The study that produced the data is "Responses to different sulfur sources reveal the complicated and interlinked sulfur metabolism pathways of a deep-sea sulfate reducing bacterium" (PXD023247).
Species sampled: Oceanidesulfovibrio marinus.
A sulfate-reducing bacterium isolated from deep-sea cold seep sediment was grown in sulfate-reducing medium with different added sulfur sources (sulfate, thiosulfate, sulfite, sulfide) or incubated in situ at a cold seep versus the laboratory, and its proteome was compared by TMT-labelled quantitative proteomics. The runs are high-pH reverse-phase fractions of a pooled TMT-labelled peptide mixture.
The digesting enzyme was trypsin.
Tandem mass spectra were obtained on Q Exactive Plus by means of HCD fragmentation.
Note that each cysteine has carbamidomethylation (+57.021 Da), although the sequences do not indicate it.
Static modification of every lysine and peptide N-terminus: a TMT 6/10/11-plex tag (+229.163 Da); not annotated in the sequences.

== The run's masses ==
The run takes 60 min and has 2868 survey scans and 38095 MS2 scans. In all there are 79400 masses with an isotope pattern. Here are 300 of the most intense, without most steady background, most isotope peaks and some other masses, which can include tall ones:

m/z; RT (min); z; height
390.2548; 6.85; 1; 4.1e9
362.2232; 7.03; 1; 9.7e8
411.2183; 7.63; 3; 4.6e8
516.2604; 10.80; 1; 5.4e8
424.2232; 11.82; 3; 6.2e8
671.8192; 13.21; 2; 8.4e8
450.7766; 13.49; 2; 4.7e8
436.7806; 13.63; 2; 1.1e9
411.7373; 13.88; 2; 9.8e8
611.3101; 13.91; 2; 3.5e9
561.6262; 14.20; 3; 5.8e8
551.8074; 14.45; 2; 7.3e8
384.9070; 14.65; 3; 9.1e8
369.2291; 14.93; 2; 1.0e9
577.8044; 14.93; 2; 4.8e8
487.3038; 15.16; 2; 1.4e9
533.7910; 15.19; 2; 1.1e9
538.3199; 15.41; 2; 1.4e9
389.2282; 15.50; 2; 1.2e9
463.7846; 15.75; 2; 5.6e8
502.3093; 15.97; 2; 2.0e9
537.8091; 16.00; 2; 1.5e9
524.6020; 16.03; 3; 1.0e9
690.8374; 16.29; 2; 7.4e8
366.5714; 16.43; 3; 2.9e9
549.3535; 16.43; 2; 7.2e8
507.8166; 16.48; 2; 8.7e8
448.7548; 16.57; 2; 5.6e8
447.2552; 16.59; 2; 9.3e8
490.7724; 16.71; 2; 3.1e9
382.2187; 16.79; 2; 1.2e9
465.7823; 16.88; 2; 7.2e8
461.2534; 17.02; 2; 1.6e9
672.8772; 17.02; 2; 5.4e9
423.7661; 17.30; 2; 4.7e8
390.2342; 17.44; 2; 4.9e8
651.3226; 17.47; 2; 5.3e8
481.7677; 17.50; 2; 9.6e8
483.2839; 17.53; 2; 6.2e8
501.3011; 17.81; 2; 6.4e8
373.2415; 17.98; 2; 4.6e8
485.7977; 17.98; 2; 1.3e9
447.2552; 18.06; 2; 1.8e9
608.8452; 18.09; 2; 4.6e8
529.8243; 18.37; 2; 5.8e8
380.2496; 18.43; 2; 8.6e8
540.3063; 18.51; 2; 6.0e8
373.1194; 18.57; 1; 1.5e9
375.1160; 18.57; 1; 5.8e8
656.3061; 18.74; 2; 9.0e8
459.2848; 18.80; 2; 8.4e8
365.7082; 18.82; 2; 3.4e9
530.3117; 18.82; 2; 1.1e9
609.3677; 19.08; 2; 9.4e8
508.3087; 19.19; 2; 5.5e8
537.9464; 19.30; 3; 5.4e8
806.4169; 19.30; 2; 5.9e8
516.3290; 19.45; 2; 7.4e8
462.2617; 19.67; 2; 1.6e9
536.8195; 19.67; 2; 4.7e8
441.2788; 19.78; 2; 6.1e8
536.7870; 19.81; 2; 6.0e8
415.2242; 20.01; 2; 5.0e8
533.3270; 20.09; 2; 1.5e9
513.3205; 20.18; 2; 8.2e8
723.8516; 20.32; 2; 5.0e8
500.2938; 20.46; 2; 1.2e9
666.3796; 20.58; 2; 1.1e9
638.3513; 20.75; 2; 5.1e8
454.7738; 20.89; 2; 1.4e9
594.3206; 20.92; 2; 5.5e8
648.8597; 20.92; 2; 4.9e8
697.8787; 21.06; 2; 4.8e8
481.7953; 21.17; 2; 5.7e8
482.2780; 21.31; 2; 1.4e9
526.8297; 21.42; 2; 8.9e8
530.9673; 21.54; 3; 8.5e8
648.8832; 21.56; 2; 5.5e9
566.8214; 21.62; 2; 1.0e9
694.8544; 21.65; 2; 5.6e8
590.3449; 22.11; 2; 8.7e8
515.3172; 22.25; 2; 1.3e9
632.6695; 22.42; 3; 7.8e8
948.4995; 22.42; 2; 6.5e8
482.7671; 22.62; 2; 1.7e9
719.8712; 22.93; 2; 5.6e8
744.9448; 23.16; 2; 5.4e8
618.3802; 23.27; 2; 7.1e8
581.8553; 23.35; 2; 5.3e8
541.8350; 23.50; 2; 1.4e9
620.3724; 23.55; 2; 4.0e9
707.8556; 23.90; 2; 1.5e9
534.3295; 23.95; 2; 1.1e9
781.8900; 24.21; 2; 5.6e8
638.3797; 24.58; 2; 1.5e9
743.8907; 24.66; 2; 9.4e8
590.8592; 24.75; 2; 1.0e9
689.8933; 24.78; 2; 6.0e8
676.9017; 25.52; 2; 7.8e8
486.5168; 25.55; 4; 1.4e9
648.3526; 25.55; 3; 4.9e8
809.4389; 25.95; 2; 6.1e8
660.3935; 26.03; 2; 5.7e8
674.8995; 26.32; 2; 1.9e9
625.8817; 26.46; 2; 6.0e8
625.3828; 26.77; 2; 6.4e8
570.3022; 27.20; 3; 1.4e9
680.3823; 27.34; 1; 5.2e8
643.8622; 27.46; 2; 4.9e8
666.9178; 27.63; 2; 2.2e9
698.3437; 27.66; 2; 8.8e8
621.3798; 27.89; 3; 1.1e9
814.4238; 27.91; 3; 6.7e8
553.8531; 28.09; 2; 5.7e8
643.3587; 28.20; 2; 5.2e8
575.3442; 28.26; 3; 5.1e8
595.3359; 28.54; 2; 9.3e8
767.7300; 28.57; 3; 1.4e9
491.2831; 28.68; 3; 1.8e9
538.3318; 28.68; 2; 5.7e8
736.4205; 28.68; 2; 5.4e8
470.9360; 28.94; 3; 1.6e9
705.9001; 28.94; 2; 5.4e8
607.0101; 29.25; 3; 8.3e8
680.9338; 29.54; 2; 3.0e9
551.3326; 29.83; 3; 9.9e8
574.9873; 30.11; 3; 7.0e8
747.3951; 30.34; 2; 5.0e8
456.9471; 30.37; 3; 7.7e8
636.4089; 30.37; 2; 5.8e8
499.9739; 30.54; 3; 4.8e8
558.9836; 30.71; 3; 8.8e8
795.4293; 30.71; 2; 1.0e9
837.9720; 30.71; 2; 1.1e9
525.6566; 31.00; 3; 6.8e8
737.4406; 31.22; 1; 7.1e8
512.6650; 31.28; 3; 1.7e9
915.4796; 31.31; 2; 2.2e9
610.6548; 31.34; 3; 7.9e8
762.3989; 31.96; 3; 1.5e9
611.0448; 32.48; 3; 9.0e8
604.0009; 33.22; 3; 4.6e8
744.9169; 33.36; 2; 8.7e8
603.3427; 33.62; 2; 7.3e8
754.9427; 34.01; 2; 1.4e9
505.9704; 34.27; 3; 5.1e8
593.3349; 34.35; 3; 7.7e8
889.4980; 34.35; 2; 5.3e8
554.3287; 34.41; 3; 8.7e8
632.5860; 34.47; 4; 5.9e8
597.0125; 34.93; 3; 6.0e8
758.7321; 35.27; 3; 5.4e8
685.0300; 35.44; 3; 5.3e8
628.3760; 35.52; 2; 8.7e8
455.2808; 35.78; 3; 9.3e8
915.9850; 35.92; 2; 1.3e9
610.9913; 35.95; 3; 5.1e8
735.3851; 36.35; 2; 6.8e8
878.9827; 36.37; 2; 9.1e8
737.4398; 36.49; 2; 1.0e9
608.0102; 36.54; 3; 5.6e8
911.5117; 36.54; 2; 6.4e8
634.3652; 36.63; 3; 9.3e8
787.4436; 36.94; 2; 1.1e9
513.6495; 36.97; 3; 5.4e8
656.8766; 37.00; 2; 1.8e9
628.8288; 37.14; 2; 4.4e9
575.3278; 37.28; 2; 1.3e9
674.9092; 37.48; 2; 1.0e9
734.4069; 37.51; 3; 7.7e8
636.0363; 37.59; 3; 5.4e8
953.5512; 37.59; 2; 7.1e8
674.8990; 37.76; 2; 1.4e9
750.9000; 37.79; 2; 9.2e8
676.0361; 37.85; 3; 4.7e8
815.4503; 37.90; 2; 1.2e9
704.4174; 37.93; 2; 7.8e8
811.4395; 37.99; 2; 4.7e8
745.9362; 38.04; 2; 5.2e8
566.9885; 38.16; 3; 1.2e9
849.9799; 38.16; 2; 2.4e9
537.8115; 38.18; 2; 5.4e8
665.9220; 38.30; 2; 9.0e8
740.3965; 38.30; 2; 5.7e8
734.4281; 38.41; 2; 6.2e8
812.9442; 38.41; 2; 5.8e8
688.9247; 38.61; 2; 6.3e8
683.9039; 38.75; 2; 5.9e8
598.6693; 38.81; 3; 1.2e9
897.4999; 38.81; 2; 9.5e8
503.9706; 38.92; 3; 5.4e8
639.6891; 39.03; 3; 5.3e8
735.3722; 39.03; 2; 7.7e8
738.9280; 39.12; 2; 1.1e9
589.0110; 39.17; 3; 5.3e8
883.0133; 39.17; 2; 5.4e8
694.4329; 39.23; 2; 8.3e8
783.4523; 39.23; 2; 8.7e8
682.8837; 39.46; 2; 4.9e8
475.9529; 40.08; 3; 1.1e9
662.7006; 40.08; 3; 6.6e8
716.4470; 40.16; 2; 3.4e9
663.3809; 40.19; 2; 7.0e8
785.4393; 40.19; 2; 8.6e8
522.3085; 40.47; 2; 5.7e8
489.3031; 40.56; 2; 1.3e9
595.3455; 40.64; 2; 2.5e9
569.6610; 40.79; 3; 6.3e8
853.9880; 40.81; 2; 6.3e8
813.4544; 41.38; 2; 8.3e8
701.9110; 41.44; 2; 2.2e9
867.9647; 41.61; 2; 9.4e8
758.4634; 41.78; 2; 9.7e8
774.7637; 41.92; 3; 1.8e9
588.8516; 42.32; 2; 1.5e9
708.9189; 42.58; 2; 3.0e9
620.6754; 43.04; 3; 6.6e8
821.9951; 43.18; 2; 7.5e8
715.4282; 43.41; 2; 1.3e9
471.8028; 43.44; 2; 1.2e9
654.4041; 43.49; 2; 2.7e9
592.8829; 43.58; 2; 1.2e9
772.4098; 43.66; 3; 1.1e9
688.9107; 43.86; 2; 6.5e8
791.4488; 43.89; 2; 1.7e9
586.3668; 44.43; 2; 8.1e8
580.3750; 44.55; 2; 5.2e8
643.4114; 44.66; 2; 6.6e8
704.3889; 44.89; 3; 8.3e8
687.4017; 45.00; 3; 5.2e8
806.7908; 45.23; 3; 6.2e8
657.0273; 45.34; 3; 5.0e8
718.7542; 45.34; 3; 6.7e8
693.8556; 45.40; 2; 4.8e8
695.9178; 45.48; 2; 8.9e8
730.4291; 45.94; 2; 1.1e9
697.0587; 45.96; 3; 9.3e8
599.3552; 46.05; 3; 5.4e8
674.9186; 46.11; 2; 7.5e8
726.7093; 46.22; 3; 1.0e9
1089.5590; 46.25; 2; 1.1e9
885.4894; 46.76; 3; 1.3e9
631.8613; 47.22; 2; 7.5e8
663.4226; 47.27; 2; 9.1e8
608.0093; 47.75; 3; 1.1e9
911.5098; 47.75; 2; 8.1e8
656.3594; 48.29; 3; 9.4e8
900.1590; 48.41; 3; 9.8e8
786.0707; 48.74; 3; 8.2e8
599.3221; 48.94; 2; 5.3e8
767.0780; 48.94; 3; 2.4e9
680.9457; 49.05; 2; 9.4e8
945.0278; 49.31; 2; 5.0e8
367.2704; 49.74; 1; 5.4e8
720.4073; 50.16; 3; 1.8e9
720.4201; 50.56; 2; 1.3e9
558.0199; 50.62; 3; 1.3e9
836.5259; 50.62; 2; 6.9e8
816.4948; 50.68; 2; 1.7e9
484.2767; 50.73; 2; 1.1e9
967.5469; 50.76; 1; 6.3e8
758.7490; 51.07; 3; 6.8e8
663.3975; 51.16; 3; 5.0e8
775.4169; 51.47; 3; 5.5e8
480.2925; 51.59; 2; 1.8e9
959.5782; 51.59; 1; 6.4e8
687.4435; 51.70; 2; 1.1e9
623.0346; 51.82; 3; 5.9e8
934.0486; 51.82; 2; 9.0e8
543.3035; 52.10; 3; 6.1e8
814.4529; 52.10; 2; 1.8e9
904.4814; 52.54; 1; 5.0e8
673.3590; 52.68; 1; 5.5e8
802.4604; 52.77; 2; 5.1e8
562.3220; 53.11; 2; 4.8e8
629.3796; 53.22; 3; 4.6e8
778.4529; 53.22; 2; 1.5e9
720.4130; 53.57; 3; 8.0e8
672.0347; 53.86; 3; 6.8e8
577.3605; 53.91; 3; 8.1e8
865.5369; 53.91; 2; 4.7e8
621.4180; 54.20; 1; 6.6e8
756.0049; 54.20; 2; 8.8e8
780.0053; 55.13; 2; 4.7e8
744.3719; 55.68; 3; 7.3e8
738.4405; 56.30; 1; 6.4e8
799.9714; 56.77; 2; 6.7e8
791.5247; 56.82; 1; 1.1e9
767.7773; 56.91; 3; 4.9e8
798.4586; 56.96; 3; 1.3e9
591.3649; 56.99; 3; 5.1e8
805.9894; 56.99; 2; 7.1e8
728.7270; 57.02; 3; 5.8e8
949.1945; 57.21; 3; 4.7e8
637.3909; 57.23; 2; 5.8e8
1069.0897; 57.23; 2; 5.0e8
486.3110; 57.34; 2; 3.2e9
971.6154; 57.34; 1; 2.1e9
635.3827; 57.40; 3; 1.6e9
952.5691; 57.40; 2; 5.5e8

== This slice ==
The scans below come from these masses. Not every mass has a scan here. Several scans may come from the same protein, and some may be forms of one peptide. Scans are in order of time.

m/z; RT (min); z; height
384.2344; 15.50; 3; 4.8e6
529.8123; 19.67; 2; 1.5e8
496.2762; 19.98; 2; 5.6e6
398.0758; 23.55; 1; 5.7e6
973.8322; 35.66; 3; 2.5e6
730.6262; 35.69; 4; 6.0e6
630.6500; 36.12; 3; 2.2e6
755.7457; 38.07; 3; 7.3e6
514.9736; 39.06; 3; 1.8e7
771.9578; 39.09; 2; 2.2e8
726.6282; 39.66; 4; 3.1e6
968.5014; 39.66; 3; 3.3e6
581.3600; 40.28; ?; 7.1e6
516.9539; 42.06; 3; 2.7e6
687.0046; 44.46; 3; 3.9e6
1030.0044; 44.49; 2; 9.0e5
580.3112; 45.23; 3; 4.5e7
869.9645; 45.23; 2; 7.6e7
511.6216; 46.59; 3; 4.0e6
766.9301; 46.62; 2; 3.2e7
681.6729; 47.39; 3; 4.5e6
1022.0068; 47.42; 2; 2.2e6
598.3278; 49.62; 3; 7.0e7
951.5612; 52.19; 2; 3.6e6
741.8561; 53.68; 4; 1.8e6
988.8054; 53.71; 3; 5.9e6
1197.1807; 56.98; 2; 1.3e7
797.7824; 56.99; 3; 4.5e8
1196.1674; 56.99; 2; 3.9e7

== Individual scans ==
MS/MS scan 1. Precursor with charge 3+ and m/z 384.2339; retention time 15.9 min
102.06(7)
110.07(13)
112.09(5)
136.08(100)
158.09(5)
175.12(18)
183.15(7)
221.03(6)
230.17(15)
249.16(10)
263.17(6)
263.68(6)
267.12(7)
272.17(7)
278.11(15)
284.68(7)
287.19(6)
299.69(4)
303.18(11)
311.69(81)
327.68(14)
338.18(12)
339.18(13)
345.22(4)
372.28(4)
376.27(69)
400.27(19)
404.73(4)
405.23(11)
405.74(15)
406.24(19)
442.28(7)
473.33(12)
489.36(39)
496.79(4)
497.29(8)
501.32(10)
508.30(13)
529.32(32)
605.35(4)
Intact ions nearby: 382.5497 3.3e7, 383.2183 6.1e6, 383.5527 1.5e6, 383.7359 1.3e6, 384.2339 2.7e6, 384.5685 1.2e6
Peptide matches:
#1 GLEPPRPR (0.99)
From: Phenylacetate--CoA ligase family protein (E8L03_03020, A0ABX6NED4)
Peak identities:
m/z 311.69: y5(2+)
m/z 529.32: b3
m/z 400.27: b2
m/z 175.12: y1
m/z 230.17: whole tag
m/z 508.30: y4-17
m/z 303.18: y5-17(2+)
m/z 501.32: a3
m/z 102.06: E immonium
m/z 272.17: y2
m/z 287.19: b1
m/z 263.17: y4(2+)
m/z 158.09: y1-17
m/z 112.09: R-17 immonium
m/z 605.35: y5-17
m/z 372.28: a2

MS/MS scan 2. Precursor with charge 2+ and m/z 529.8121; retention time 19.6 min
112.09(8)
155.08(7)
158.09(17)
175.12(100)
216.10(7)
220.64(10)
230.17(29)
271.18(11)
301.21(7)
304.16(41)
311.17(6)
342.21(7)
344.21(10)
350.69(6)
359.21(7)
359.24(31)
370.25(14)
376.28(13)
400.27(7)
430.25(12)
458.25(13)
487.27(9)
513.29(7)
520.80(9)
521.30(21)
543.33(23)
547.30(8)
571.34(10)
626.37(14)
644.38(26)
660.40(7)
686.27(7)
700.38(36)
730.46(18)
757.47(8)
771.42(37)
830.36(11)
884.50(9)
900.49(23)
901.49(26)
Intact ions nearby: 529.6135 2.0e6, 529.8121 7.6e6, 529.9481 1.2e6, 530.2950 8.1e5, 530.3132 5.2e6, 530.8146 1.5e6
Peptide matches:
#1 NNIEALR (0.99)
From: Alpha-hydroxy-acid oxidizing protein (DQK91_06525, A0A6P1ZI89)
Peak identities:
m/z 175.12: y1
m/z 771.42: b5
m/z 700.38: b4
m/z 359.24: y3
m/z 230.17: whole tag
m/z 521.30: precursor-17(2+)
m/z 158.09: y1-17
m/z 458.25: b2
m/z 271.18: y2-17
m/z 571.34: b3
m/z 344.21: b1
m/z 884.50: b6
m/z 520.80: precursor-18(2+)
m/z 112.09: R-17 immonium
m/z 342.21: y3-17

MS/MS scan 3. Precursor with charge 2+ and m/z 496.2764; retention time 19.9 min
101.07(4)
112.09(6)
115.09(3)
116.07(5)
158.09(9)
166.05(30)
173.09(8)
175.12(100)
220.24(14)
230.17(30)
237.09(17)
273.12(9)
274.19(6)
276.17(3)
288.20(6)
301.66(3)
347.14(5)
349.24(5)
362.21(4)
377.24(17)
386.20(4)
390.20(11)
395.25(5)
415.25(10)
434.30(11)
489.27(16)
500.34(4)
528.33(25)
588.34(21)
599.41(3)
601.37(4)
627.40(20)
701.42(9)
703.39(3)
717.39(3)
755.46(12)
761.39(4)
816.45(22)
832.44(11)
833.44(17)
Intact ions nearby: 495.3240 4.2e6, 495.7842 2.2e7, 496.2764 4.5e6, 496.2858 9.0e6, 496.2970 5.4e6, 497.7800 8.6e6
Peptide matches:
#1 GQLVQAM(ox) (0.99)
From: Alpha-hydroxy-acid oxidizing protein (DQK91_06525, A0A6P1ZI89)
Peak identities:
m/z 230.17: whole tag
m/z 166.05: y1
m/z 528.33: b3
m/z 627.40: b4
m/z 237.09: y2
m/z 755.46: b5
m/z 415.25: b2
m/z 173.09: y2-64
m/z 347.14: y3-18
m/z 101.07: Q immonium
m/z 500.34: a3
m/z 599.41: a4

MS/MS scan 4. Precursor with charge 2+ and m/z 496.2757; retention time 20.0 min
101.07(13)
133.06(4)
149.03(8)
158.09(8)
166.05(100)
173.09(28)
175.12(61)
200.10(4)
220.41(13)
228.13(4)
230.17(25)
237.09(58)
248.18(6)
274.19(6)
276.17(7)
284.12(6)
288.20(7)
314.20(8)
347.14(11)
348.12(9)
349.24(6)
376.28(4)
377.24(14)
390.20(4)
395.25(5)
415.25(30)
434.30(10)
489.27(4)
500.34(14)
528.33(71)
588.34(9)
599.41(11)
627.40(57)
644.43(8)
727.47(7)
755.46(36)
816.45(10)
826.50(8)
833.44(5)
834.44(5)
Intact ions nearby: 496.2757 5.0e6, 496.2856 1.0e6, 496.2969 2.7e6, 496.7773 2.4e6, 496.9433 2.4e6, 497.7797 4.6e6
The same precursor as scan 3 and at about the same time. The peaks in common include scan 3's b2, b3, b4, b5, y1 and y2.
Peptide matches:
#1 GQLVQAM(ox) (0.99)
From: Alpha-hydroxy-acid oxidizing protein (DQK91_06525, A0A6P1ZI89)
Peak identities:
m/z 166.05: y1
m/z 528.33: b3
m/z 237.09: y2
m/z 627.40: b4
m/z 755.46: b5
m/z 415.25: b2
m/z 173.09: y2-64
m/z 230.17: whole tag
m/z 500.34: a3
m/z 101.07: Q immonium
m/z 599.41: a4
m/z 347.14: y3-18
m/z 348.12: y3-17
m/z 826.50: b6
m/z 727.47: a5
m/z 228.13: int VQ
m/z 200.10: int QA

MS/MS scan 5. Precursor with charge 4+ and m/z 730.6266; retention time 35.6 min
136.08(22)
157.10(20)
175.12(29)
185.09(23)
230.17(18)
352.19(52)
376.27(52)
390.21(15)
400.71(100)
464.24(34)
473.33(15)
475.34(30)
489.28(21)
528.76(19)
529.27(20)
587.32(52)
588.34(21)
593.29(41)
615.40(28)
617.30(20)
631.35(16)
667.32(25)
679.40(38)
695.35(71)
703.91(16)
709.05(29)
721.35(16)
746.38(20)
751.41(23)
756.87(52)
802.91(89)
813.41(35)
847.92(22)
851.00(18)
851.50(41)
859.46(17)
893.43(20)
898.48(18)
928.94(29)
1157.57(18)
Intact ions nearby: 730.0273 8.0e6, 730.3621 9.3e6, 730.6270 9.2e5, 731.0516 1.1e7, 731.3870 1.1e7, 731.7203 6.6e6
Peptide matches:
#1 ATEAIQCAHTEAICAVN(deam)GIGM(ox)VK (0.80)
From: ATP-dependent 6-phosphofructokinase (DQK91_12980, A0A6P1ZFX2), if the peptide is right
Peak identities:
m/z 376.27: y1
m/z 756.87: b12(2+)
m/z 679.40: y4
m/z 813.41: b13(2+)
m/z 475.34: y2
m/z 928.94: b15(2+)
m/z 615.40: y4-64
m/z 893.43: b14(2+)
m/z 230.17: whole tag
m/z 721.35: b11(2+)

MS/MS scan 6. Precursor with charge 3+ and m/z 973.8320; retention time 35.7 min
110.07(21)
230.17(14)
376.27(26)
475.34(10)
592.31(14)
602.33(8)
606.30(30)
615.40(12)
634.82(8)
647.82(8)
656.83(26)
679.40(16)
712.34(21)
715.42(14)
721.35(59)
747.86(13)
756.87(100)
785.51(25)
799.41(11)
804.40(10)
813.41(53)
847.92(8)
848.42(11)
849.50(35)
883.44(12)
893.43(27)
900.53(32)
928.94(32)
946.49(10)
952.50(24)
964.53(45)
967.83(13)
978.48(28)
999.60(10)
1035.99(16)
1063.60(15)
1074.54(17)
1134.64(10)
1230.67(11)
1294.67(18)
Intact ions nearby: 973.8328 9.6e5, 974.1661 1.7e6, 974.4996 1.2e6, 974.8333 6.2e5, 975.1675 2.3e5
Peptide matches:
#1 ATEAIQCAHTEAICAVN(deam)GIGM(ox)VK (0.99)
From: ATP-dependent 6-phosphofructokinase (DQK91_12980, A0A6P1ZFX2)
Peak identities:
m/z 756.87: b12(2+)
m/z 721.35: b11(2+)
m/z 813.41: b13(2+)
m/z 964.53: y7
m/z 849.50: y6
m/z 928.94: b15(2+)
m/z 900.53: y7-64
m/z 606.30: b9(2+)
m/z 978.48: b16(2+)
m/z 893.43: b14(2+)
m/z 376.27: y1
m/z 656.83: b10(2+)
m/z 785.51: y6-64
m/z 952.50: precursor-64(3+)
m/z 110.07: H immonium
m/z 712.34: b11-18(2+)
m/z 1294.67: y10
m/z 1074.54: b8
m/z 1035.99: b17(2+)
m/z 679.40: y4
m/z 1063.60: y8
m/z 230.17: whole tag
m/z 715.42: b5
m/z 967.83: precursor-18(3+)
m/z 747.86: b12-18(2+)
m/z 615.40: y4-64
m/z 1230.67: y10-64
m/z 999.60: y8-64
m/z 1134.64: y9
m/z 804.40: b13-18(2+)
m/z 475.34: y2
m/z 647.82: b10-18(2+)
m/z 602.33: b4

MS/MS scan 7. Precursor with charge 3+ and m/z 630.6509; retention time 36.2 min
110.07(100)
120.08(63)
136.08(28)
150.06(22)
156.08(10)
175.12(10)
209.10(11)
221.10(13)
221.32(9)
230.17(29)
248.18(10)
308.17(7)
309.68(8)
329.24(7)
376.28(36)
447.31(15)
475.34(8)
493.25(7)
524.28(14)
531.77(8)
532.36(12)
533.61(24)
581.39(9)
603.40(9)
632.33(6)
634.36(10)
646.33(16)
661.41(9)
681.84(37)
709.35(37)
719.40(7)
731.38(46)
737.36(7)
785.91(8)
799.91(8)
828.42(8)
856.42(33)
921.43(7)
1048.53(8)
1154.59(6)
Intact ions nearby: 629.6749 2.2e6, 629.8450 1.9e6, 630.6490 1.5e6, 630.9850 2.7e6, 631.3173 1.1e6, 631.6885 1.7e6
Peptide matches:
#1 VYCGFLGQHAVHAAM (0.99)
From: ATP-dependent 6-phosphofructokinase (DQK91_12980, A0A6P1ZFX2)
Peak identities:
m/z 110.07: H immonium
m/z 120.08: F immonium
m/z 731.38: b11(2+)
m/z 681.84: b10(2+)
m/z 709.35: b4
m/z 856.42: b5
m/z 230.17: whole tag
m/z 136.08: Y immonium
m/z 150.06: y1
m/z 646.33: b9(2+)
m/z 221.10: y2
m/z 209.10: int HA
m/z 799.91: b12(2+)
m/z 828.42: a5
m/z 329.24: b1
m/z 308.17: int HAV
m/z 921.43: y9
m/z 1154.59: b8

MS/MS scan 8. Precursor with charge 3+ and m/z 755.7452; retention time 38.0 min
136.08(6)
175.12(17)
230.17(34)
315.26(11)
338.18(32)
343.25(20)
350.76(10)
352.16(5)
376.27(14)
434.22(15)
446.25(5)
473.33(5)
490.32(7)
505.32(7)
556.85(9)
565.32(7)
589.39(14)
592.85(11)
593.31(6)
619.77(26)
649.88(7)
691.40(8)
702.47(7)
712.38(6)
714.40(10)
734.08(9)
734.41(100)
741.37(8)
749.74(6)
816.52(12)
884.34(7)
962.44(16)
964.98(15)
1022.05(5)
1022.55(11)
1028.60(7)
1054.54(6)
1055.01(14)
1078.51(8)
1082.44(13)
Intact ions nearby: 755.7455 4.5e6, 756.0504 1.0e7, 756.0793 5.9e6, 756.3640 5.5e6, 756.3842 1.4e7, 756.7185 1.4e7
Peptide matches:
#1 IKPWEGEEM(ox)WEK (0.98)
From: Alpha-hydroxy-acid oxidizing protein (DQK91_06525, A0A6P1ZI89)
Peak identities:
m/z 734.41: precursor-64(3+)
m/z 230.17: whole tag
m/z 343.25: b1
m/z 376.27: y1
m/z 315.26: a1
m/z 714.40: b8(2+)
m/z 350.76: b2(2+)
m/z 556.85: b5(2+)
m/z 691.40: y3
m/z 1078.51: y6-18
m/z 505.32: y2
m/z 649.88: b7(2+)
m/z 749.74: precursor-18(3+)

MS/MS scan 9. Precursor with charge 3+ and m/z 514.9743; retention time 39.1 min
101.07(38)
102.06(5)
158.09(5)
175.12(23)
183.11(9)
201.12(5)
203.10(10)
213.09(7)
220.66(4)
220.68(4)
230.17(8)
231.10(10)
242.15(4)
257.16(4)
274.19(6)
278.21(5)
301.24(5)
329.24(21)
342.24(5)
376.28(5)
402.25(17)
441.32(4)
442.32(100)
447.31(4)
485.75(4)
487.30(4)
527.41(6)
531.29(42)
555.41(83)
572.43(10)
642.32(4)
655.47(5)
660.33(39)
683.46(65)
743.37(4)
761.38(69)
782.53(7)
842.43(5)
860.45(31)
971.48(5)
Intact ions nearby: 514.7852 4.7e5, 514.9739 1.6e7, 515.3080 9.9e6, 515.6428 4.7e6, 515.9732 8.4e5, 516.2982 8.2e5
Peptide matches:
#1 VLIQVTEEQVR (0.99)
From: ATP-dependent 6-phosphofructokinase (DQK91_12980, A0A6P1ZFX2)
Peak identities:
m/z 442.32: b2
m/z 555.41: b3
m/z 761.38: y6
m/z 683.46: b4
m/z 531.29: y4
m/z 660.33: y5
m/z 101.07: Q immonium
m/z 860.45: y7
m/z 175.12: y1
m/z 329.24: b1
m/z 402.25: y3
m/z 203.10: int TE-28
m/z 231.10: int TE
m/z 183.11: int VT-18
m/z 230.17: whole tag
m/z 782.53: b5
m/z 213.09: int TE-18
m/z 274.19: y2
m/z 527.41: a3
m/z 655.47: a4
m/z 842.43: y7-18
m/z 201.12: int VT
m/z 301.24: a1
m/z 158.09: y1-17
m/z 102.06: E immonium
m/z 971.48: y8-17
m/z 257.16: y2-17
m/z 242.15: int IQ
m/z 743.37: y6-18
m/z 485.75: y8-18(2+)
m/z 642.32: y5-18

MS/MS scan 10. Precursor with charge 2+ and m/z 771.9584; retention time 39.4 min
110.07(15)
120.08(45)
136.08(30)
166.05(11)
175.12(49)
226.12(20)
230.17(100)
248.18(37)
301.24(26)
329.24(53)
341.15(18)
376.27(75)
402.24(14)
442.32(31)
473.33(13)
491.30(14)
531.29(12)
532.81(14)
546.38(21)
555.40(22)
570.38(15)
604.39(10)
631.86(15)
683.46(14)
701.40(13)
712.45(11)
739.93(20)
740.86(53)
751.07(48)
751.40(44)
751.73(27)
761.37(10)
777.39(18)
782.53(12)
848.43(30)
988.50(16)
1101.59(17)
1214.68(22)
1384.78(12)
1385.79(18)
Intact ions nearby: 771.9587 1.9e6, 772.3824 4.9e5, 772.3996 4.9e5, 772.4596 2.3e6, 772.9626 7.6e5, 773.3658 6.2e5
The same neutral mass as scan 9, at another charge and at about the same time. Shared peaks include that scan's b2, b3, b4, b5, y1, y3, y4 and y6.
Peptide matches:
#1 VLIQVTEEQVR (0.99)
From: ATP-dependent 6-phosphofructokinase (DQK91_12980, A0A6P1ZFX2)
Peak identities:
m/z 230.17: whole tag
m/z 329.24: b1
m/z 175.12: y1
m/z 442.32: b2
m/z 301.24: a1
m/z 555.40: b3
m/z 1214.68: y10
m/z 1101.59: y9
m/z 988.50: y8
m/z 683.46: b4
m/z 402.24: y3
m/z 782.53: b5
m/z 531.29: y4
m/z 761.37: y6

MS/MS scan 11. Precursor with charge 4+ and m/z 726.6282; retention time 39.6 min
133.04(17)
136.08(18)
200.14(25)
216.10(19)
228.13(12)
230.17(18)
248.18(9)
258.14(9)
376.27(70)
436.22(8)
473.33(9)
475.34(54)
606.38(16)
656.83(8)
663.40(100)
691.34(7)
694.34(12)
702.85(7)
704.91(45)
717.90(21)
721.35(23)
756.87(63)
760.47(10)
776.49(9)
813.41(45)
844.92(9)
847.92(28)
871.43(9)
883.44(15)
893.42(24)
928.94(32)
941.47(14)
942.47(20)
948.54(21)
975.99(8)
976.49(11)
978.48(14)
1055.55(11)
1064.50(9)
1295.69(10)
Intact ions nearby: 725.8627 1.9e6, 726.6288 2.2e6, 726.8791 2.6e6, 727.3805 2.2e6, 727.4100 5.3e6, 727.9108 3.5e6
Against scan 6, this peptide measures about 15.99 Da lighter. Recurring here: scan 6's b11(2+), b12(2+), b13(2+), b14(2+), b15(2+), b16(2+), y1 and y2. Shifted by that mass: that scan's y4 to 663.40, y7 to 948.54.
Peptide matches:
#1 ATEAIQCAHTEAICAVN(deam)GIGMVK (0.90)
From: ATP-dependent 6-phosphofructokinase (DQK91_12980, A0A6P1ZFX2)
Peak identities:
m/z 663.40: y4
m/z 376.27: y1
m/z 756.87: b12(2+)
m/z 475.34: y2
m/z 813.41: b13(2+)
m/z 928.94: b15(2+)
m/z 893.42: b14(2+)
m/z 721.35: b11(2+)
m/z 948.54: y7
m/z 230.17: whole tag
m/z 133.04: C(cam) immonium
m/z 606.38: y3
m/z 978.48: b16(2+)
m/z 228.13: int GIG
m/z 776.49: y5
m/z 1064.50: b18(2+)
m/z 656.83: b10(2+)

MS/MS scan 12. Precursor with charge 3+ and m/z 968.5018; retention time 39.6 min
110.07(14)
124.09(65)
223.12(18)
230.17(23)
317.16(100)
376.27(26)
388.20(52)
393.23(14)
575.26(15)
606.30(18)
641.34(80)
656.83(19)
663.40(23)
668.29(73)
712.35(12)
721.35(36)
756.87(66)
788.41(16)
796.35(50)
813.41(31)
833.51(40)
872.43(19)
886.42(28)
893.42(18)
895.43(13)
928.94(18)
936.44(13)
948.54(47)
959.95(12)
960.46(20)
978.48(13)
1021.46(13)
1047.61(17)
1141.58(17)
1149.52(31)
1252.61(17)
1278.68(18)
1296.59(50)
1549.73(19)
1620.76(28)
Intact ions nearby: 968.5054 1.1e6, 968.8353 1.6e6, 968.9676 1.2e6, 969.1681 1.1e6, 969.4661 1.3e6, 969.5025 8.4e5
Same neutral mass as scan 11, in a different charge state and at about the same time. Shared peaks include that scan's b12(2+), b13(2+), b14(2+), b15(2+), b16(2+), y1, y4 and y7.
Peptide matches:
#1 ATEAIQCAHTEAICAVN(deam)GIGMVK (0.99)
From: ATP-dependent 6-phosphofructokinase (DQK91_12980, A0A6P1ZFX2)
Peak identities:
m/z 756.87: b12(2+)
m/z 948.54: y7
m/z 833.51: y6
m/z 721.35: b11(2+)
m/z 813.41: b13(2+)
m/z 376.27: y1
m/z 230.17: whole tag
m/z 663.40: y4
m/z 656.83: b10(2+)
m/z 1278.68: y10
m/z 893.42: b14(2+)
m/z 928.94: b15(2+)
m/z 606.30: b9(2+)
m/z 1047.61: y8
m/z 110.07: H immonium
m/z 978.48: b16(2+)
m/z 712.35: b11-18(2+)

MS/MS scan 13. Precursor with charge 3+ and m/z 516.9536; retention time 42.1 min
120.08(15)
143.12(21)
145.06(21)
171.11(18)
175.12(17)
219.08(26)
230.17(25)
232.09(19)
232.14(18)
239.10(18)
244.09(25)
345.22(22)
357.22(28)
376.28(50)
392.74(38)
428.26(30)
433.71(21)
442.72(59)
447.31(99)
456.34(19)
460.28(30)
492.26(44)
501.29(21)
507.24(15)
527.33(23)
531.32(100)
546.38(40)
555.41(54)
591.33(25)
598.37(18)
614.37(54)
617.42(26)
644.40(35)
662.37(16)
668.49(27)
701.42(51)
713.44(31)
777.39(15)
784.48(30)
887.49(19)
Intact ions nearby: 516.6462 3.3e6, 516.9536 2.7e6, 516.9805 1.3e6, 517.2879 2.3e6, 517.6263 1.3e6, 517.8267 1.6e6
Peptide matches:
#1 MVALGADAVM(ox)IGR (0.99)
From: Alpha-hydroxy-acid oxidizing protein (DQK91_06525, A0A6P1ZI89)
Peak identities:
m/z 531.32: b3
m/z 701.42: b5
m/z 492.26: y4
m/z 644.40: b4
m/z 428.26: y4-64
m/z 460.28: b2
m/z 244.09: int GAD
m/z 591.33: y5
m/z 230.17: whole tag
m/z 527.33: y5-64
m/z 345.22: y3
m/z 887.49: b7
m/z 232.14: y2
m/z 598.37: y6-64
m/z 175.12: y1
m/z 662.37: y6
m/z 777.39: y7

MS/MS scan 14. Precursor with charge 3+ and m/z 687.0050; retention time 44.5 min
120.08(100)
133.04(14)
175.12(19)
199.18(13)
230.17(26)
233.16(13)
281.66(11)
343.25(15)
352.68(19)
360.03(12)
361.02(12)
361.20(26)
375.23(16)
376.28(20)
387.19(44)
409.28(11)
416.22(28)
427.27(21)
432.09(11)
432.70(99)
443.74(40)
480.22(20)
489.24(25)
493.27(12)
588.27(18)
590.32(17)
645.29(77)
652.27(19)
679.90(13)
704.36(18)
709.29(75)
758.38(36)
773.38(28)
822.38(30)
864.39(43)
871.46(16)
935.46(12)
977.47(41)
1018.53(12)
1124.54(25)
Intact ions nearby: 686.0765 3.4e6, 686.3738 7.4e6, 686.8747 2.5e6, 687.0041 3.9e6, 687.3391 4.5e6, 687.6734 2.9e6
Peptide matches:
#1 M(ox)NVNCLFLIGGDGTM(ox)R (0.99)
From: ATP-dependent 6-phosphofructokinase (DQK91_12980, A0A6P1ZFX2)
Peak identities:
m/z 120.08: F immonium
m/z 645.29: y7-64
m/z 709.29: y7
m/z 864.39: b5
m/z 977.47: b6
m/z 758.38: y8-64
m/z 822.38: y8
m/z 416.22: y4-64
m/z 230.17: whole tag
m/z 1124.54: b7
m/z 480.22: y4
m/z 652.27: y6
m/z 175.12: y1
m/z 588.27: y6-64
m/z 704.36: b4
m/z 590.32: b3
m/z 871.46: y9-64
m/z 133.04: C(cam) immonium
m/z 1018.53: y10-64
m/z 935.46: y9

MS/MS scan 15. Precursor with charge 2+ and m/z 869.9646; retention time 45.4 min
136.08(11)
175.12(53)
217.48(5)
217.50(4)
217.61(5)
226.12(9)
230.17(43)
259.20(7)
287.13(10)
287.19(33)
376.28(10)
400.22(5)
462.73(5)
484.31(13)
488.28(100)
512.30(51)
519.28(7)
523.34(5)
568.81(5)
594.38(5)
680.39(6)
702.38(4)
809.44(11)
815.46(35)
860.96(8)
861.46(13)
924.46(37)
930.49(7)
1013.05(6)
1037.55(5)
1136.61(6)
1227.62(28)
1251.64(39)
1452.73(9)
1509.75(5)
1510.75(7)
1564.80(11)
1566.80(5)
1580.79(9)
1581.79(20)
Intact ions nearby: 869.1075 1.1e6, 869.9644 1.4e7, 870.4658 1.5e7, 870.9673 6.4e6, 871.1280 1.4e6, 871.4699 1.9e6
Peptide matches:
#1 GPQPAEDIVDALER (0.99)
From: ATP-dependent 6-phosphofructokinase (DQK91_12980, A0A6P1ZFX2)
Peak identities:
m/z 488.28: y4
m/z 175.12: y1
m/z 512.30: b3
m/z 230.17: whole tag
m/z 1251.64: b10
m/z 924.46: b7
m/z 815.46: y7
m/z 287.19: b1
m/z 1227.62: y11
m/z 484.31: a3
m/z 861.46: precursor-17(2+)
m/z 809.44: b6
m/z 1564.80: b13
m/z 287.13: y2-17
m/z 226.12: int PQ
m/z 1452.73: y13
m/z 860.96: precursor-18(2+)
m/z 259.20: a1
m/z 930.49: y8
m/z 1136.61: b9
m/z 680.39: b5
m/z 1037.55: b8
m/z 400.22: y3-17
m/z 702.38: y6

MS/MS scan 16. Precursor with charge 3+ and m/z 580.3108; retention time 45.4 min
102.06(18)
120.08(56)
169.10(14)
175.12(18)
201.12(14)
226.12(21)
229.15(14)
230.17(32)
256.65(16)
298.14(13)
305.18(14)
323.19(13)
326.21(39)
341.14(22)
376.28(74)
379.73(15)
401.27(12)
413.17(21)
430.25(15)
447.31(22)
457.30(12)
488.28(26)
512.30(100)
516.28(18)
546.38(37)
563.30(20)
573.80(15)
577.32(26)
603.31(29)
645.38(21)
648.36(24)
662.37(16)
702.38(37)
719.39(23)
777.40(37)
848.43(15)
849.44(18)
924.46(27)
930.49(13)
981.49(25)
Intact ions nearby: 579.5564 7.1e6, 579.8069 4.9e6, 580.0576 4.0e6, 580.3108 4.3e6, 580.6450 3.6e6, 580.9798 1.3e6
The same neutral mass as scan 15, at another charge and at about the same time. Recurring here: scan 15's b3, b7, y1, y4, y6 and y8.
Peptide matches:
#1 GPQPAEDIVDALER (0.99)
From: ATP-dependent 6-phosphofructokinase (DQK91_12980, A0A6P1ZFX2)
Peak identities:
m/z 512.30: b3
m/z 702.38: y6
m/z 230.17: whole tag
m/z 603.31: y5
m/z 924.46: b7
m/z 488.28: y4
m/z 413.17: int PAED
m/z 102.06: E immonium
m/z 175.12: y1
m/z 930.49: y8
m/z 298.14: int PAE
Further peaks fit a co-eluting peptide: EAFAEAPQDSFVTM(ox)GIK/4 at m/z 579.56, with y1 376.28, b2 430.25, y3 546.38, b3 577.32, b4 648.36, b5 777.40, b6 848.43

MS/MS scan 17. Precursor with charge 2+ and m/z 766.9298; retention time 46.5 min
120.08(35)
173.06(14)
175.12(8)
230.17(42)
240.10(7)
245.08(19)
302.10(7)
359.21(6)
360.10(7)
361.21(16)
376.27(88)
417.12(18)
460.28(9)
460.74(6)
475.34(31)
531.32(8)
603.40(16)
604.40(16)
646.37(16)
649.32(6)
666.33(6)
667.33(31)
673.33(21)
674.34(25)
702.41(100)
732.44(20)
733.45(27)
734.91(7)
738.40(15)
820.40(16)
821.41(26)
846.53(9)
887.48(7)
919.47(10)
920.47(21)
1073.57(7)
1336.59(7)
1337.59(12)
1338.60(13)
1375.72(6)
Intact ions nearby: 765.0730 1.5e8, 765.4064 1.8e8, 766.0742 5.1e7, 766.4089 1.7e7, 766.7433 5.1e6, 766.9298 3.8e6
Relative to scan 13, this peptide measures about 15.99 Da lighter. The peaks in common include scan 13's b2, b3, b7 and y1. Moved by the same mass: scan 13's y6 to 646.37.
Peptide matches:
#1 MVALGADAVMIGR (0.80)
From: Alpha-hydroxy-acid oxidizing protein (DQK91_06525, A0A6P1ZI89), if the peptide is right
Peak identities:
m/z 230.17: whole tag
m/z 361.21: b1
m/z 646.37: y6
m/z 460.28: b2
m/z 531.32: b3
m/z 175.12: y1
m/z 1073.57: y11
m/z 887.48: b7

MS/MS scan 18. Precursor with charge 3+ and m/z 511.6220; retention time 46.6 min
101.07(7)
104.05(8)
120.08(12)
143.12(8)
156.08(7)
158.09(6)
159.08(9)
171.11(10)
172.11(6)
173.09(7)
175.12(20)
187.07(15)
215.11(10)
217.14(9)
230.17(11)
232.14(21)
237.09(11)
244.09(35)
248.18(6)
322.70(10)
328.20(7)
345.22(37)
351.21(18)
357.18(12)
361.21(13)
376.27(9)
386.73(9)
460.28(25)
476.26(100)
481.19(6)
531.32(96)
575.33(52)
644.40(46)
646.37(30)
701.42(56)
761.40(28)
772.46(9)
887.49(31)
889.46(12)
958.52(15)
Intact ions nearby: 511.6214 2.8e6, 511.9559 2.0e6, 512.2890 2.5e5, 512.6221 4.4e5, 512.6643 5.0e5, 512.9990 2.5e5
Against scan 13, this peptide measures about 15.99 Da lighter. Shared peaks include that scan's b2, b3, b4, b5, b7, y1, y2 and y3. Moved by the same mass: scan 13's y4 to 476.26, y5 to 575.33, y6 to 646.37, y7 to 761.40.
Peptide matches:
#1 MVALGADAVMIGR (0.99)
From: Alpha-hydroxy-acid oxidizing protein (DQK91_06525, A0A6P1ZI89)
Peak identities:
m/z 476.26: y4
m/z 531.32: b3
m/z 701.42: b5
m/z 575.33: y5
m/z 644.40: b4
m/z 345.22: y3
m/z 244.09: int GAD
m/z 887.49: b7
m/z 646.37: y6
m/z 761.40: y7
m/z 460.28: b2
m/z 232.14: y2
m/z 175.12: y1
m/z 187.07: int AD
m/z 958.52: b8
m/z 361.21: b1
m/z 357.18: int LGAD
m/z 889.46: y9
m/z 230.17: whole tag
m/z 215.11: y2-17
m/z 171.11: int VA
m/z 772.46: b6
m/z 159.08: int AD-28
m/z 143.12: int VA-28
m/z 104.05: M immonium
m/z 328.20: y3-17
m/z 158.09: y1-17

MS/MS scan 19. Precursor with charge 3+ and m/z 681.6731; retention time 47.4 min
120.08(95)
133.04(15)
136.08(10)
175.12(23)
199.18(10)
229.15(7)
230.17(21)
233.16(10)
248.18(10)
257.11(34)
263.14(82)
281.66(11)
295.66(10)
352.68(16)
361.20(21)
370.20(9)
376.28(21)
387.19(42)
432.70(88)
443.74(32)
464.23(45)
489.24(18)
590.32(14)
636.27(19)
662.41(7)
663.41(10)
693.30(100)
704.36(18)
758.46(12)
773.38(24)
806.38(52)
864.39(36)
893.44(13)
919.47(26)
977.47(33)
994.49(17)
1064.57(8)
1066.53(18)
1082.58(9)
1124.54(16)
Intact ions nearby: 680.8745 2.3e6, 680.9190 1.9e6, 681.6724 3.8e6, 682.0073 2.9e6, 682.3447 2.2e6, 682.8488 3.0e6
Against scan 14, the neutral mass is about 16.00 Da lighter. Shared peaks include that scan's b3, b4, b5, b6, b7 and y1. Shifted by that mass: scan 14's y4 to 464.23, y7 to 693.30, y8 to 806.38, y9 to 919.47.
Peptide matches:
#1 M(ox)NVNCLFLIGGDGTMR (0.99)
From: ATP-dependent 6-phosphofructokinase (DQK91_12980, A0A6P1ZFX2)
Peak identities:
m/z 693.30: y7
m/z 120.08: F immonium
m/z 806.38: y8
m/z 464.23: y4
m/z 864.39: b5
m/z 977.47: b6
m/z 919.47: y9
m/z 175.12: y1
m/z 230.17: whole tag
m/z 1066.53: y10
m/z 704.36: b4
m/z 1124.54: b7
m/z 133.04: C(cam) immonium
m/z 590.32: b3

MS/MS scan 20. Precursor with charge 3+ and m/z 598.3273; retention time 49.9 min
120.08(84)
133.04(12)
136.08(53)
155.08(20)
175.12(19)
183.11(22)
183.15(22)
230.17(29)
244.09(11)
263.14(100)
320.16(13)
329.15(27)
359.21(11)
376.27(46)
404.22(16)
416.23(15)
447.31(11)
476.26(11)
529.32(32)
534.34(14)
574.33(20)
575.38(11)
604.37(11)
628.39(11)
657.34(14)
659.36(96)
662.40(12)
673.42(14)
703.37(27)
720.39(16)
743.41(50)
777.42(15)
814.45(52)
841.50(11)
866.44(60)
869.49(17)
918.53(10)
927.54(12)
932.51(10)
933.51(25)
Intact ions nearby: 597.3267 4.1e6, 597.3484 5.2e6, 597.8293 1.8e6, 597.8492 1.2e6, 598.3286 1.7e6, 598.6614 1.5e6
Peptide matches:
#1 M(ox)VALGADAVMIGRPF (0.30)
From: Alpha-hydroxy-acid oxidizing protein (DQK91_06525, A0A6P1ZI89), if the peptide is right
Peak identities:
m/z 263.14: y2
m/z 659.36: y13(2+)
m/z 120.08: F immonium
m/z 814.45: b14(2+)
m/z 230.17: whole tag
m/z 703.37: y6-17
m/z 720.39: y6
m/z 244.09: int GAD
m/z 476.26: y4

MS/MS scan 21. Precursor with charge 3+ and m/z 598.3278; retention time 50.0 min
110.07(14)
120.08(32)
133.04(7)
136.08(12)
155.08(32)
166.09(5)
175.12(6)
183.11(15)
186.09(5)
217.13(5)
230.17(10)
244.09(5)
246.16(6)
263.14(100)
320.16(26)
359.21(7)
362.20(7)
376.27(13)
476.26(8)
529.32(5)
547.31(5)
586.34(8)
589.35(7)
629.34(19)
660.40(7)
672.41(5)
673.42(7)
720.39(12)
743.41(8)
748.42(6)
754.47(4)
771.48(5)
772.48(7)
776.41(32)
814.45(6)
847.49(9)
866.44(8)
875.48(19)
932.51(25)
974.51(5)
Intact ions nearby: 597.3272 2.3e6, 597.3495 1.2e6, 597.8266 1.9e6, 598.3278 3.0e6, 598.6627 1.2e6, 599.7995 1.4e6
Peptide matches:
#1 M(ox)VALGADAVMIGRPF (0.99)
From: Alpha-hydroxy-acid oxidizing protein (DQK91_06525, A0A6P1ZI89)
Peak identities:
m/z 263.14: y2
m/z 120.08: F immonium
m/z 720.39: y6
m/z 230.17: whole tag
m/z 476.26: y4
m/z 589.35: y5
m/z 660.40: b4
m/z 814.45: b14(2+)
m/z 547.31: b3
m/z 244.09: int GAD
m/z 974.51: b8
m/z 166.09: y1

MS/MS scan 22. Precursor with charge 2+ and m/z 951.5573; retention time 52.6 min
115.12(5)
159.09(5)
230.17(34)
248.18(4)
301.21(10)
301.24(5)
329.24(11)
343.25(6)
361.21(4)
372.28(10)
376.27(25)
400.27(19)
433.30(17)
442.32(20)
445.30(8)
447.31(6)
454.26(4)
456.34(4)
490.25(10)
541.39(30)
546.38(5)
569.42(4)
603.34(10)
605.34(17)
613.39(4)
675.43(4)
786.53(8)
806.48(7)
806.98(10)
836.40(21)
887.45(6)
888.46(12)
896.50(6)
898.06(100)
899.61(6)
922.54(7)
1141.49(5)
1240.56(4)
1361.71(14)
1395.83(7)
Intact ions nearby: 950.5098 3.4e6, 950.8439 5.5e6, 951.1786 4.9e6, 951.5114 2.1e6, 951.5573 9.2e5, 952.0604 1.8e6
Peptide matches:
#1 VLVPETPFELDGK (0.70)
From: ATP-dependent 6-phosphofructokinase (DQK91_12980, A0A6P1ZFX2), if the peptide is right
Peak identities:
m/z 230.17: whole tag
m/z 541.39: b3
m/z 376.27: y1
m/z 442.32: b2
m/z 433.30: y2
m/z 1361.71: y10
m/z 329.24: b1
m/z 301.24: a1

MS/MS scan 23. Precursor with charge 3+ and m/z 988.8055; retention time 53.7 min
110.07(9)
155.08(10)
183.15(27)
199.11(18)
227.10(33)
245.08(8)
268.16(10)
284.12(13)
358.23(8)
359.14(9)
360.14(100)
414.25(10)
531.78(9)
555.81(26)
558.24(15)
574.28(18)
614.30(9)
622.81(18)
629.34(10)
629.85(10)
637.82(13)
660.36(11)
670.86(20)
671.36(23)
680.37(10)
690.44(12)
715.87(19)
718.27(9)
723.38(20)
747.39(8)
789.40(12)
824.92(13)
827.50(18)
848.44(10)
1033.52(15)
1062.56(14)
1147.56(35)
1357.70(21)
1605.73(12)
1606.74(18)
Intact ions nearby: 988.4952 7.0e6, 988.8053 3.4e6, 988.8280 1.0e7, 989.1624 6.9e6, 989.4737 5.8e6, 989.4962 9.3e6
Peptide matches:
#1 AVMESTGQNPIPGIFGPGTYCPTPED (0.90)
From: ATP-dependent 6-phosphofructokinase (DQK91_12980, A0A6P1ZFX2)
Peak identities:
m/z 360.14: y3
m/z 1147.56: b9
m/z 1357.70: b11
m/z 558.24: y5
m/z 1033.52: b8
m/z 660.36: b4
m/z 268.16: int IPG
m/z 848.44: b6
m/z 718.27: y6
m/z 359.14: int CPT
m/z 747.39: b5
m/z 245.08: y2-18

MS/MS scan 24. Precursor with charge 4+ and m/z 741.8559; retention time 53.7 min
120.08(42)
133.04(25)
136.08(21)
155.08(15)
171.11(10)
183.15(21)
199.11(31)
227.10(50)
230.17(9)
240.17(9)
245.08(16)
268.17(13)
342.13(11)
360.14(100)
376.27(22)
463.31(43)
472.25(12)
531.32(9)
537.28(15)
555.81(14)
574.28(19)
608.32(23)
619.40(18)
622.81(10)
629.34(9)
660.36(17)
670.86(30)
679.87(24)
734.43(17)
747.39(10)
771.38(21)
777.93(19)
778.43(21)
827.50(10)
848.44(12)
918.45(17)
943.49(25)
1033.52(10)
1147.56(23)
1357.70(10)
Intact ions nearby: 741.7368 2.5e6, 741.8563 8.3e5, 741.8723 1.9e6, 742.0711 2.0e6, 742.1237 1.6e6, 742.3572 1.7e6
Same neutral mass as scan 23, in a different charge state and at about the same time. The peaks in common include that scan's b4, b5, b6, b8, b9, b11 and y3.
Peptide matches:
#1 AVMESTGQNPIPGIFGPGTYCPTPED (0.90)
From: ATP-dependent 6-phosphofructokinase (DQK91_12980, A0A6P1ZFX2)
Peak identities:
m/z 360.14: y3
m/z 120.08: F immonium
m/z 133.04: C(cam) immonium
m/z 1147.56: b9
m/z 136.08: Y immonium
m/z 660.36: b4
m/z 245.08: y2-18
m/z 268.17: int IPG
m/z 848.44: b6
m/z 472.25: int PGIFG
m/z 342.13: y3-18
m/z 1033.52: b8
m/z 1357.70: b11
m/z 747.39: b5
m/z 531.32: b3
m/z 230.17: whole tag

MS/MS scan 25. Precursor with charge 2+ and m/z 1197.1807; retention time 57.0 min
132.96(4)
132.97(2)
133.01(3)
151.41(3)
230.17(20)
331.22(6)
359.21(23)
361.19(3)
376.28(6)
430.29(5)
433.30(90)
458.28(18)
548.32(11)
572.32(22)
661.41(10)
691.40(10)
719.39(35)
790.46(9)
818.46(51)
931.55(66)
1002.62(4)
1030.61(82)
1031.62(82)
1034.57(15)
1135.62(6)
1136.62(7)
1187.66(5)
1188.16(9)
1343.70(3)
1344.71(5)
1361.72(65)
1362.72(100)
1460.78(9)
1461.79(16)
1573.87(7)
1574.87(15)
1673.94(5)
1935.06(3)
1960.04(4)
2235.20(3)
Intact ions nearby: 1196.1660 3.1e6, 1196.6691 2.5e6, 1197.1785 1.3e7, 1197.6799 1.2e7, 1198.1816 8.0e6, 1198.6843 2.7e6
Peptide matches:
#1 EVNFVLVPETPFELDGK picked at isotope +2 (0.90)
From: ATP-dependent 6-phosphofructokinase (DQK91_12980, A0A6P1ZFX2)
Peak identities:
m/z 1362.72: y10 M+1
m/z 433.30: y2
m/z 1031.62: b7 M+1
m/z 1030.61: b7
m/z 931.55: b6
m/z 1361.72: y10
m/z 818.46: b5
m/z 719.39: b4
m/z 359.21: b1
m/z 572.32: b3
m/z 230.17: whole tag
m/z 458.28: b2
m/z 1461.79: y11 M+1
m/z 1574.87: y12 M+1
m/z 1034.57: y7
m/z 548.32: y3
m/z 661.41: y4
m/z 691.40: a4
m/z 1460.78: y11
m/z 790.46: a5
m/z 1573.87: y12
m/z 1136.62: y8 M+1
m/z 1135.62: y8
m/z 331.22: a1
m/z 376.28: y1
m/z 1344.71: y10-18 M+1
m/z 430.29: a2
m/z 1002.62: a7
m/z 1343.70: y10-18
m/z 361.19: int VNF

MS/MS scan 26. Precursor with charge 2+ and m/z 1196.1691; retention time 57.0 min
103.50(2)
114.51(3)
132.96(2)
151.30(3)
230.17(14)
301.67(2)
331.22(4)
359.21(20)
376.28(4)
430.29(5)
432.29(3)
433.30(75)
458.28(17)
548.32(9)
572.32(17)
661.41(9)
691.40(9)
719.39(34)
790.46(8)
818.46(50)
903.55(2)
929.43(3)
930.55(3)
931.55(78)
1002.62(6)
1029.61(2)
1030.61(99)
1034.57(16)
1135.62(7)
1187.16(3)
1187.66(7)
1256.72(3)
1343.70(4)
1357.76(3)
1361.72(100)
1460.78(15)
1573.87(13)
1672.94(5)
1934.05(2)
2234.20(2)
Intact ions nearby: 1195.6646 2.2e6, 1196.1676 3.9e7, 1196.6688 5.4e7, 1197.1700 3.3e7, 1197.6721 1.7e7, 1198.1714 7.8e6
Peptide matches:
#1 EVNFVLVPETPFELDGK (0.99)
From: ATP-dependent 6-phosphofructokinase (DQK91_12980, A0A6P1ZFX2)
Peak identities:
m/z 1361.72: y10
m/z 1030.61: b7
m/z 931.55: b6
m/z 433.30: y2
m/z 818.46: b5
m/z 719.39: b4
m/z 359.21: b1
m/z 458.28: b2
m/z 572.32: b3
m/z 1034.57: y7
m/z 1460.78: y11
m/z 230.17: whole tag
m/z 1573.87: y12
m/z 548.32: y3
m/z 691.40: a4
m/z 661.41: y4
m/z 790.46: a5
m/z 1135.62: y8
m/z 1187.66: precursor-17(2+)
m/z 1002.62: a7
m/z 430.29: a2
m/z 1672.94: y13
m/z 376.28: y1
m/z 331.22: a1
m/z 1343.70: y10-18
m/z 1187.16: precursor-18(2+)
m/z 1357.76: b10
m/z 1934.05: y15
m/z 903.55: a6

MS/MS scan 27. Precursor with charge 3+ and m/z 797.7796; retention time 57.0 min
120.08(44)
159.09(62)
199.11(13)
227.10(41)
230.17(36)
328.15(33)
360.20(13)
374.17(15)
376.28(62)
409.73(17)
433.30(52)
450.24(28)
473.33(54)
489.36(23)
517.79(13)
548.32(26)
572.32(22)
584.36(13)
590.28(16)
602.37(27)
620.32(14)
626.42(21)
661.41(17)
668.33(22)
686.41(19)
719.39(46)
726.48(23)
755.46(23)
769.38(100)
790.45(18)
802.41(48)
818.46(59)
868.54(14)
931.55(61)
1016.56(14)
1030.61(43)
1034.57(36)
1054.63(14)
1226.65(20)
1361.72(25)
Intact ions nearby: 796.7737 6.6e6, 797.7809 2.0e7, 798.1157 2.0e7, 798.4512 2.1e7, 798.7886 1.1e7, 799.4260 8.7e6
Same neutral mass as scan 26, in a different charge state and at about the same time. The peaks in common include that scan's b6, b7, y1, y2, y3, y4, y7 and y10.
Peptide matches:
#1 EVNFVLVPETPFELDGK (0.99)
From: ATP-dependent 6-phosphofructokinase (DQK91_12980, A0A6P1ZFX2)
Peak identities:
m/z 376.28: y1
m/z 931.55: b6
m/z 818.46: b5
m/z 433.30: y2
m/z 719.39: b4
m/z 120.08: F immonium
m/z 1030.61: b7
m/z 227.10: int PE
m/z 1034.57: y7
m/z 230.17: whole tag
m/z 328.15: int PET
m/z 548.32: y3
m/z 1361.72: y10
m/z 572.32: b3
m/z 790.45: y5
m/z 661.41: y4
m/z 374.17: int PFE
m/z 1016.56: y7-18
m/z 199.11: int TP
m/z 517.79: y7(2+)
Further peaks fit a co-eluting peptide: GTAEVDPIVDIWIEHLK/3 at m/z 798.46, with y2 489.36, y3 626.42, y4 755.46, b6 802.41, y5 868.54, y6 1054.63, b10 1226.65

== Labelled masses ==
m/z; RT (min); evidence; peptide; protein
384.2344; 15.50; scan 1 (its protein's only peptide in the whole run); GLEPPRPR; Phenylacetate--CoA ligase family protein (A0ABX6NED4) (rests on one peptide)
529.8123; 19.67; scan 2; NNIEALR; Alpha-hydroxy-acid oxidizing protein (A0A6P1ZI89)
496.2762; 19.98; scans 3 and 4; GQLVQAM(ox); Alpha-hydroxy-acid oxidizing protein (A0A6P1ZI89)
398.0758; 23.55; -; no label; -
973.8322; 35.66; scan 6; ATEAIQCAHTEAICAVN(deam)GIGM(ox)VK; ATP-dependent 6-phosphofructokinase (A0A6P1ZFX2)
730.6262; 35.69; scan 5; ATEAIQCAHTEAICAVN(deam)GIGM(ox)VK (uncertain); ATP-dependent 6-phosphofructokinase (A0A6P1ZFX2), if the peptide is right
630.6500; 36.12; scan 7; VYCGFLGQHAVHAAM; ATP-dependent 6-phosphofructokinase (A0A6P1ZFX2)
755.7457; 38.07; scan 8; IKPWEGEEM(ox)WEK; Alpha-hydroxy-acid oxidizing protein (A0A6P1ZI89)
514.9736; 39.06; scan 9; VLIQVTEEQVR; ATP-dependent 6-phosphofructokinase (A0A6P1ZFX2)
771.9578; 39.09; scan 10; VLIQVTEEQVR; ATP-dependent 6-phosphofructokinase (A0A6P1ZFX2)
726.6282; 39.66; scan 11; ATEAIQCAHTEAICAVN(deam)GIGMVK; ATP-dependent 6-phosphofructokinase (A0A6P1ZFX2)
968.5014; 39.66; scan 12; ATEAIQCAHTEAICAVN(deam)GIGMVK; ATP-dependent 6-phosphofructokinase (A0A6P1ZFX2)
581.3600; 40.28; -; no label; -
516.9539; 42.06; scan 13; MVALGADAVM(ox)IGR; Alpha-hydroxy-acid oxidizing protein (A0A6P1ZI89)
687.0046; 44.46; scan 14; M(ox)NVNCLFLIGGDGTM(ox)R; ATP-dependent 6-phosphofructokinase (A0A6P1ZFX2)
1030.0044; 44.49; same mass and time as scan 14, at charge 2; M(ox)NVNCLFLIGGDGTM(ox)R; ATP-dependent 6-phosphofructokinase (A0A6P1ZFX2)
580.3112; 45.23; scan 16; GPQPAEDIVDALER; ATP-dependent 6-phosphofructokinase (A0A6P1ZFX2)
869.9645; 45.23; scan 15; GPQPAEDIVDALER; ATP-dependent 6-phosphofructokinase (A0A6P1ZFX2)
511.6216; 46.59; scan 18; MVALGADAVMIGR; Alpha-hydroxy-acid oxidizing protein (A0A6P1ZI89)
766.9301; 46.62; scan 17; MVALGADAVMIGR (uncertain); Alpha-hydroxy-acid oxidizing protein (A0A6P1ZI89), if the peptide is right
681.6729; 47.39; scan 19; M(ox)NVNCLFLIGGDGTMR; ATP-dependent 6-phosphofructokinase (A0A6P1ZFX2)
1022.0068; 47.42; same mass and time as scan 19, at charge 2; M(ox)NVNCLFLIGGDGTMR; ATP-dependent 6-phosphofructokinase (A0A6P1ZFX2)
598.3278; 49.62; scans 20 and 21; M(ox)VALGADAVMIGRPF; Alpha-hydroxy-acid oxidizing protein (A0A6P1ZI89)
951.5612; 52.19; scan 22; VLVPETPFELDGK (uncertain); ATP-dependent 6-phosphofructokinase (A0A6P1ZFX2), if the peptide is right
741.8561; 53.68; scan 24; AVMESTGQNPIPGIFGPGTYCPTPED; ATP-dependent 6-phosphofructokinase (A0A6P1ZFX2)
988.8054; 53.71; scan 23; AVMESTGQNPIPGIFGPGTYCPTPED; ATP-dependent 6-phosphofructokinase (A0A6P1ZFX2)
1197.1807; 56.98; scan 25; EVNFVLVPETPFELDGK picked at isotope +2; ATP-dependent 6-phosphofructokinase (A0A6P1ZFX2)
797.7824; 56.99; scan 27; EVNFVLVPETPFELDGK; ATP-dependent 6-phosphofructokinase (A0A6P1ZFX2)
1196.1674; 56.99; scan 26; EVNFVLVPETPFELDGK; ATP-dependent 6-phosphofructokinase (A0A6P1ZFX2)

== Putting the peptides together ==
- Scans 2, 3, 4, 8, 13, 18 and 21: 5 peptides of Alpha-hydroxy-acid oxidizing protein (DQK91_06525, A0A6P1ZI89). These scans cover residues 45-51, 146-157, 280-294 and 315-321 of its 342 residues. Scans 17 and 20 may belong here too.
- Scans 6, 7, 9, 10, 11, 12, 14, 15, 16, 19, 23, 24, 25, 26 and 27: 7 peptides of ATP-dependent 6-phosphofructokinase (DQK91_12980, A0A6P1ZFX2). These scans cover residues 40-50, 153-182, 227-249, 268-284, 372-386 and 425-450 of its 450 residues. Scans 5 and 22 may belong here too.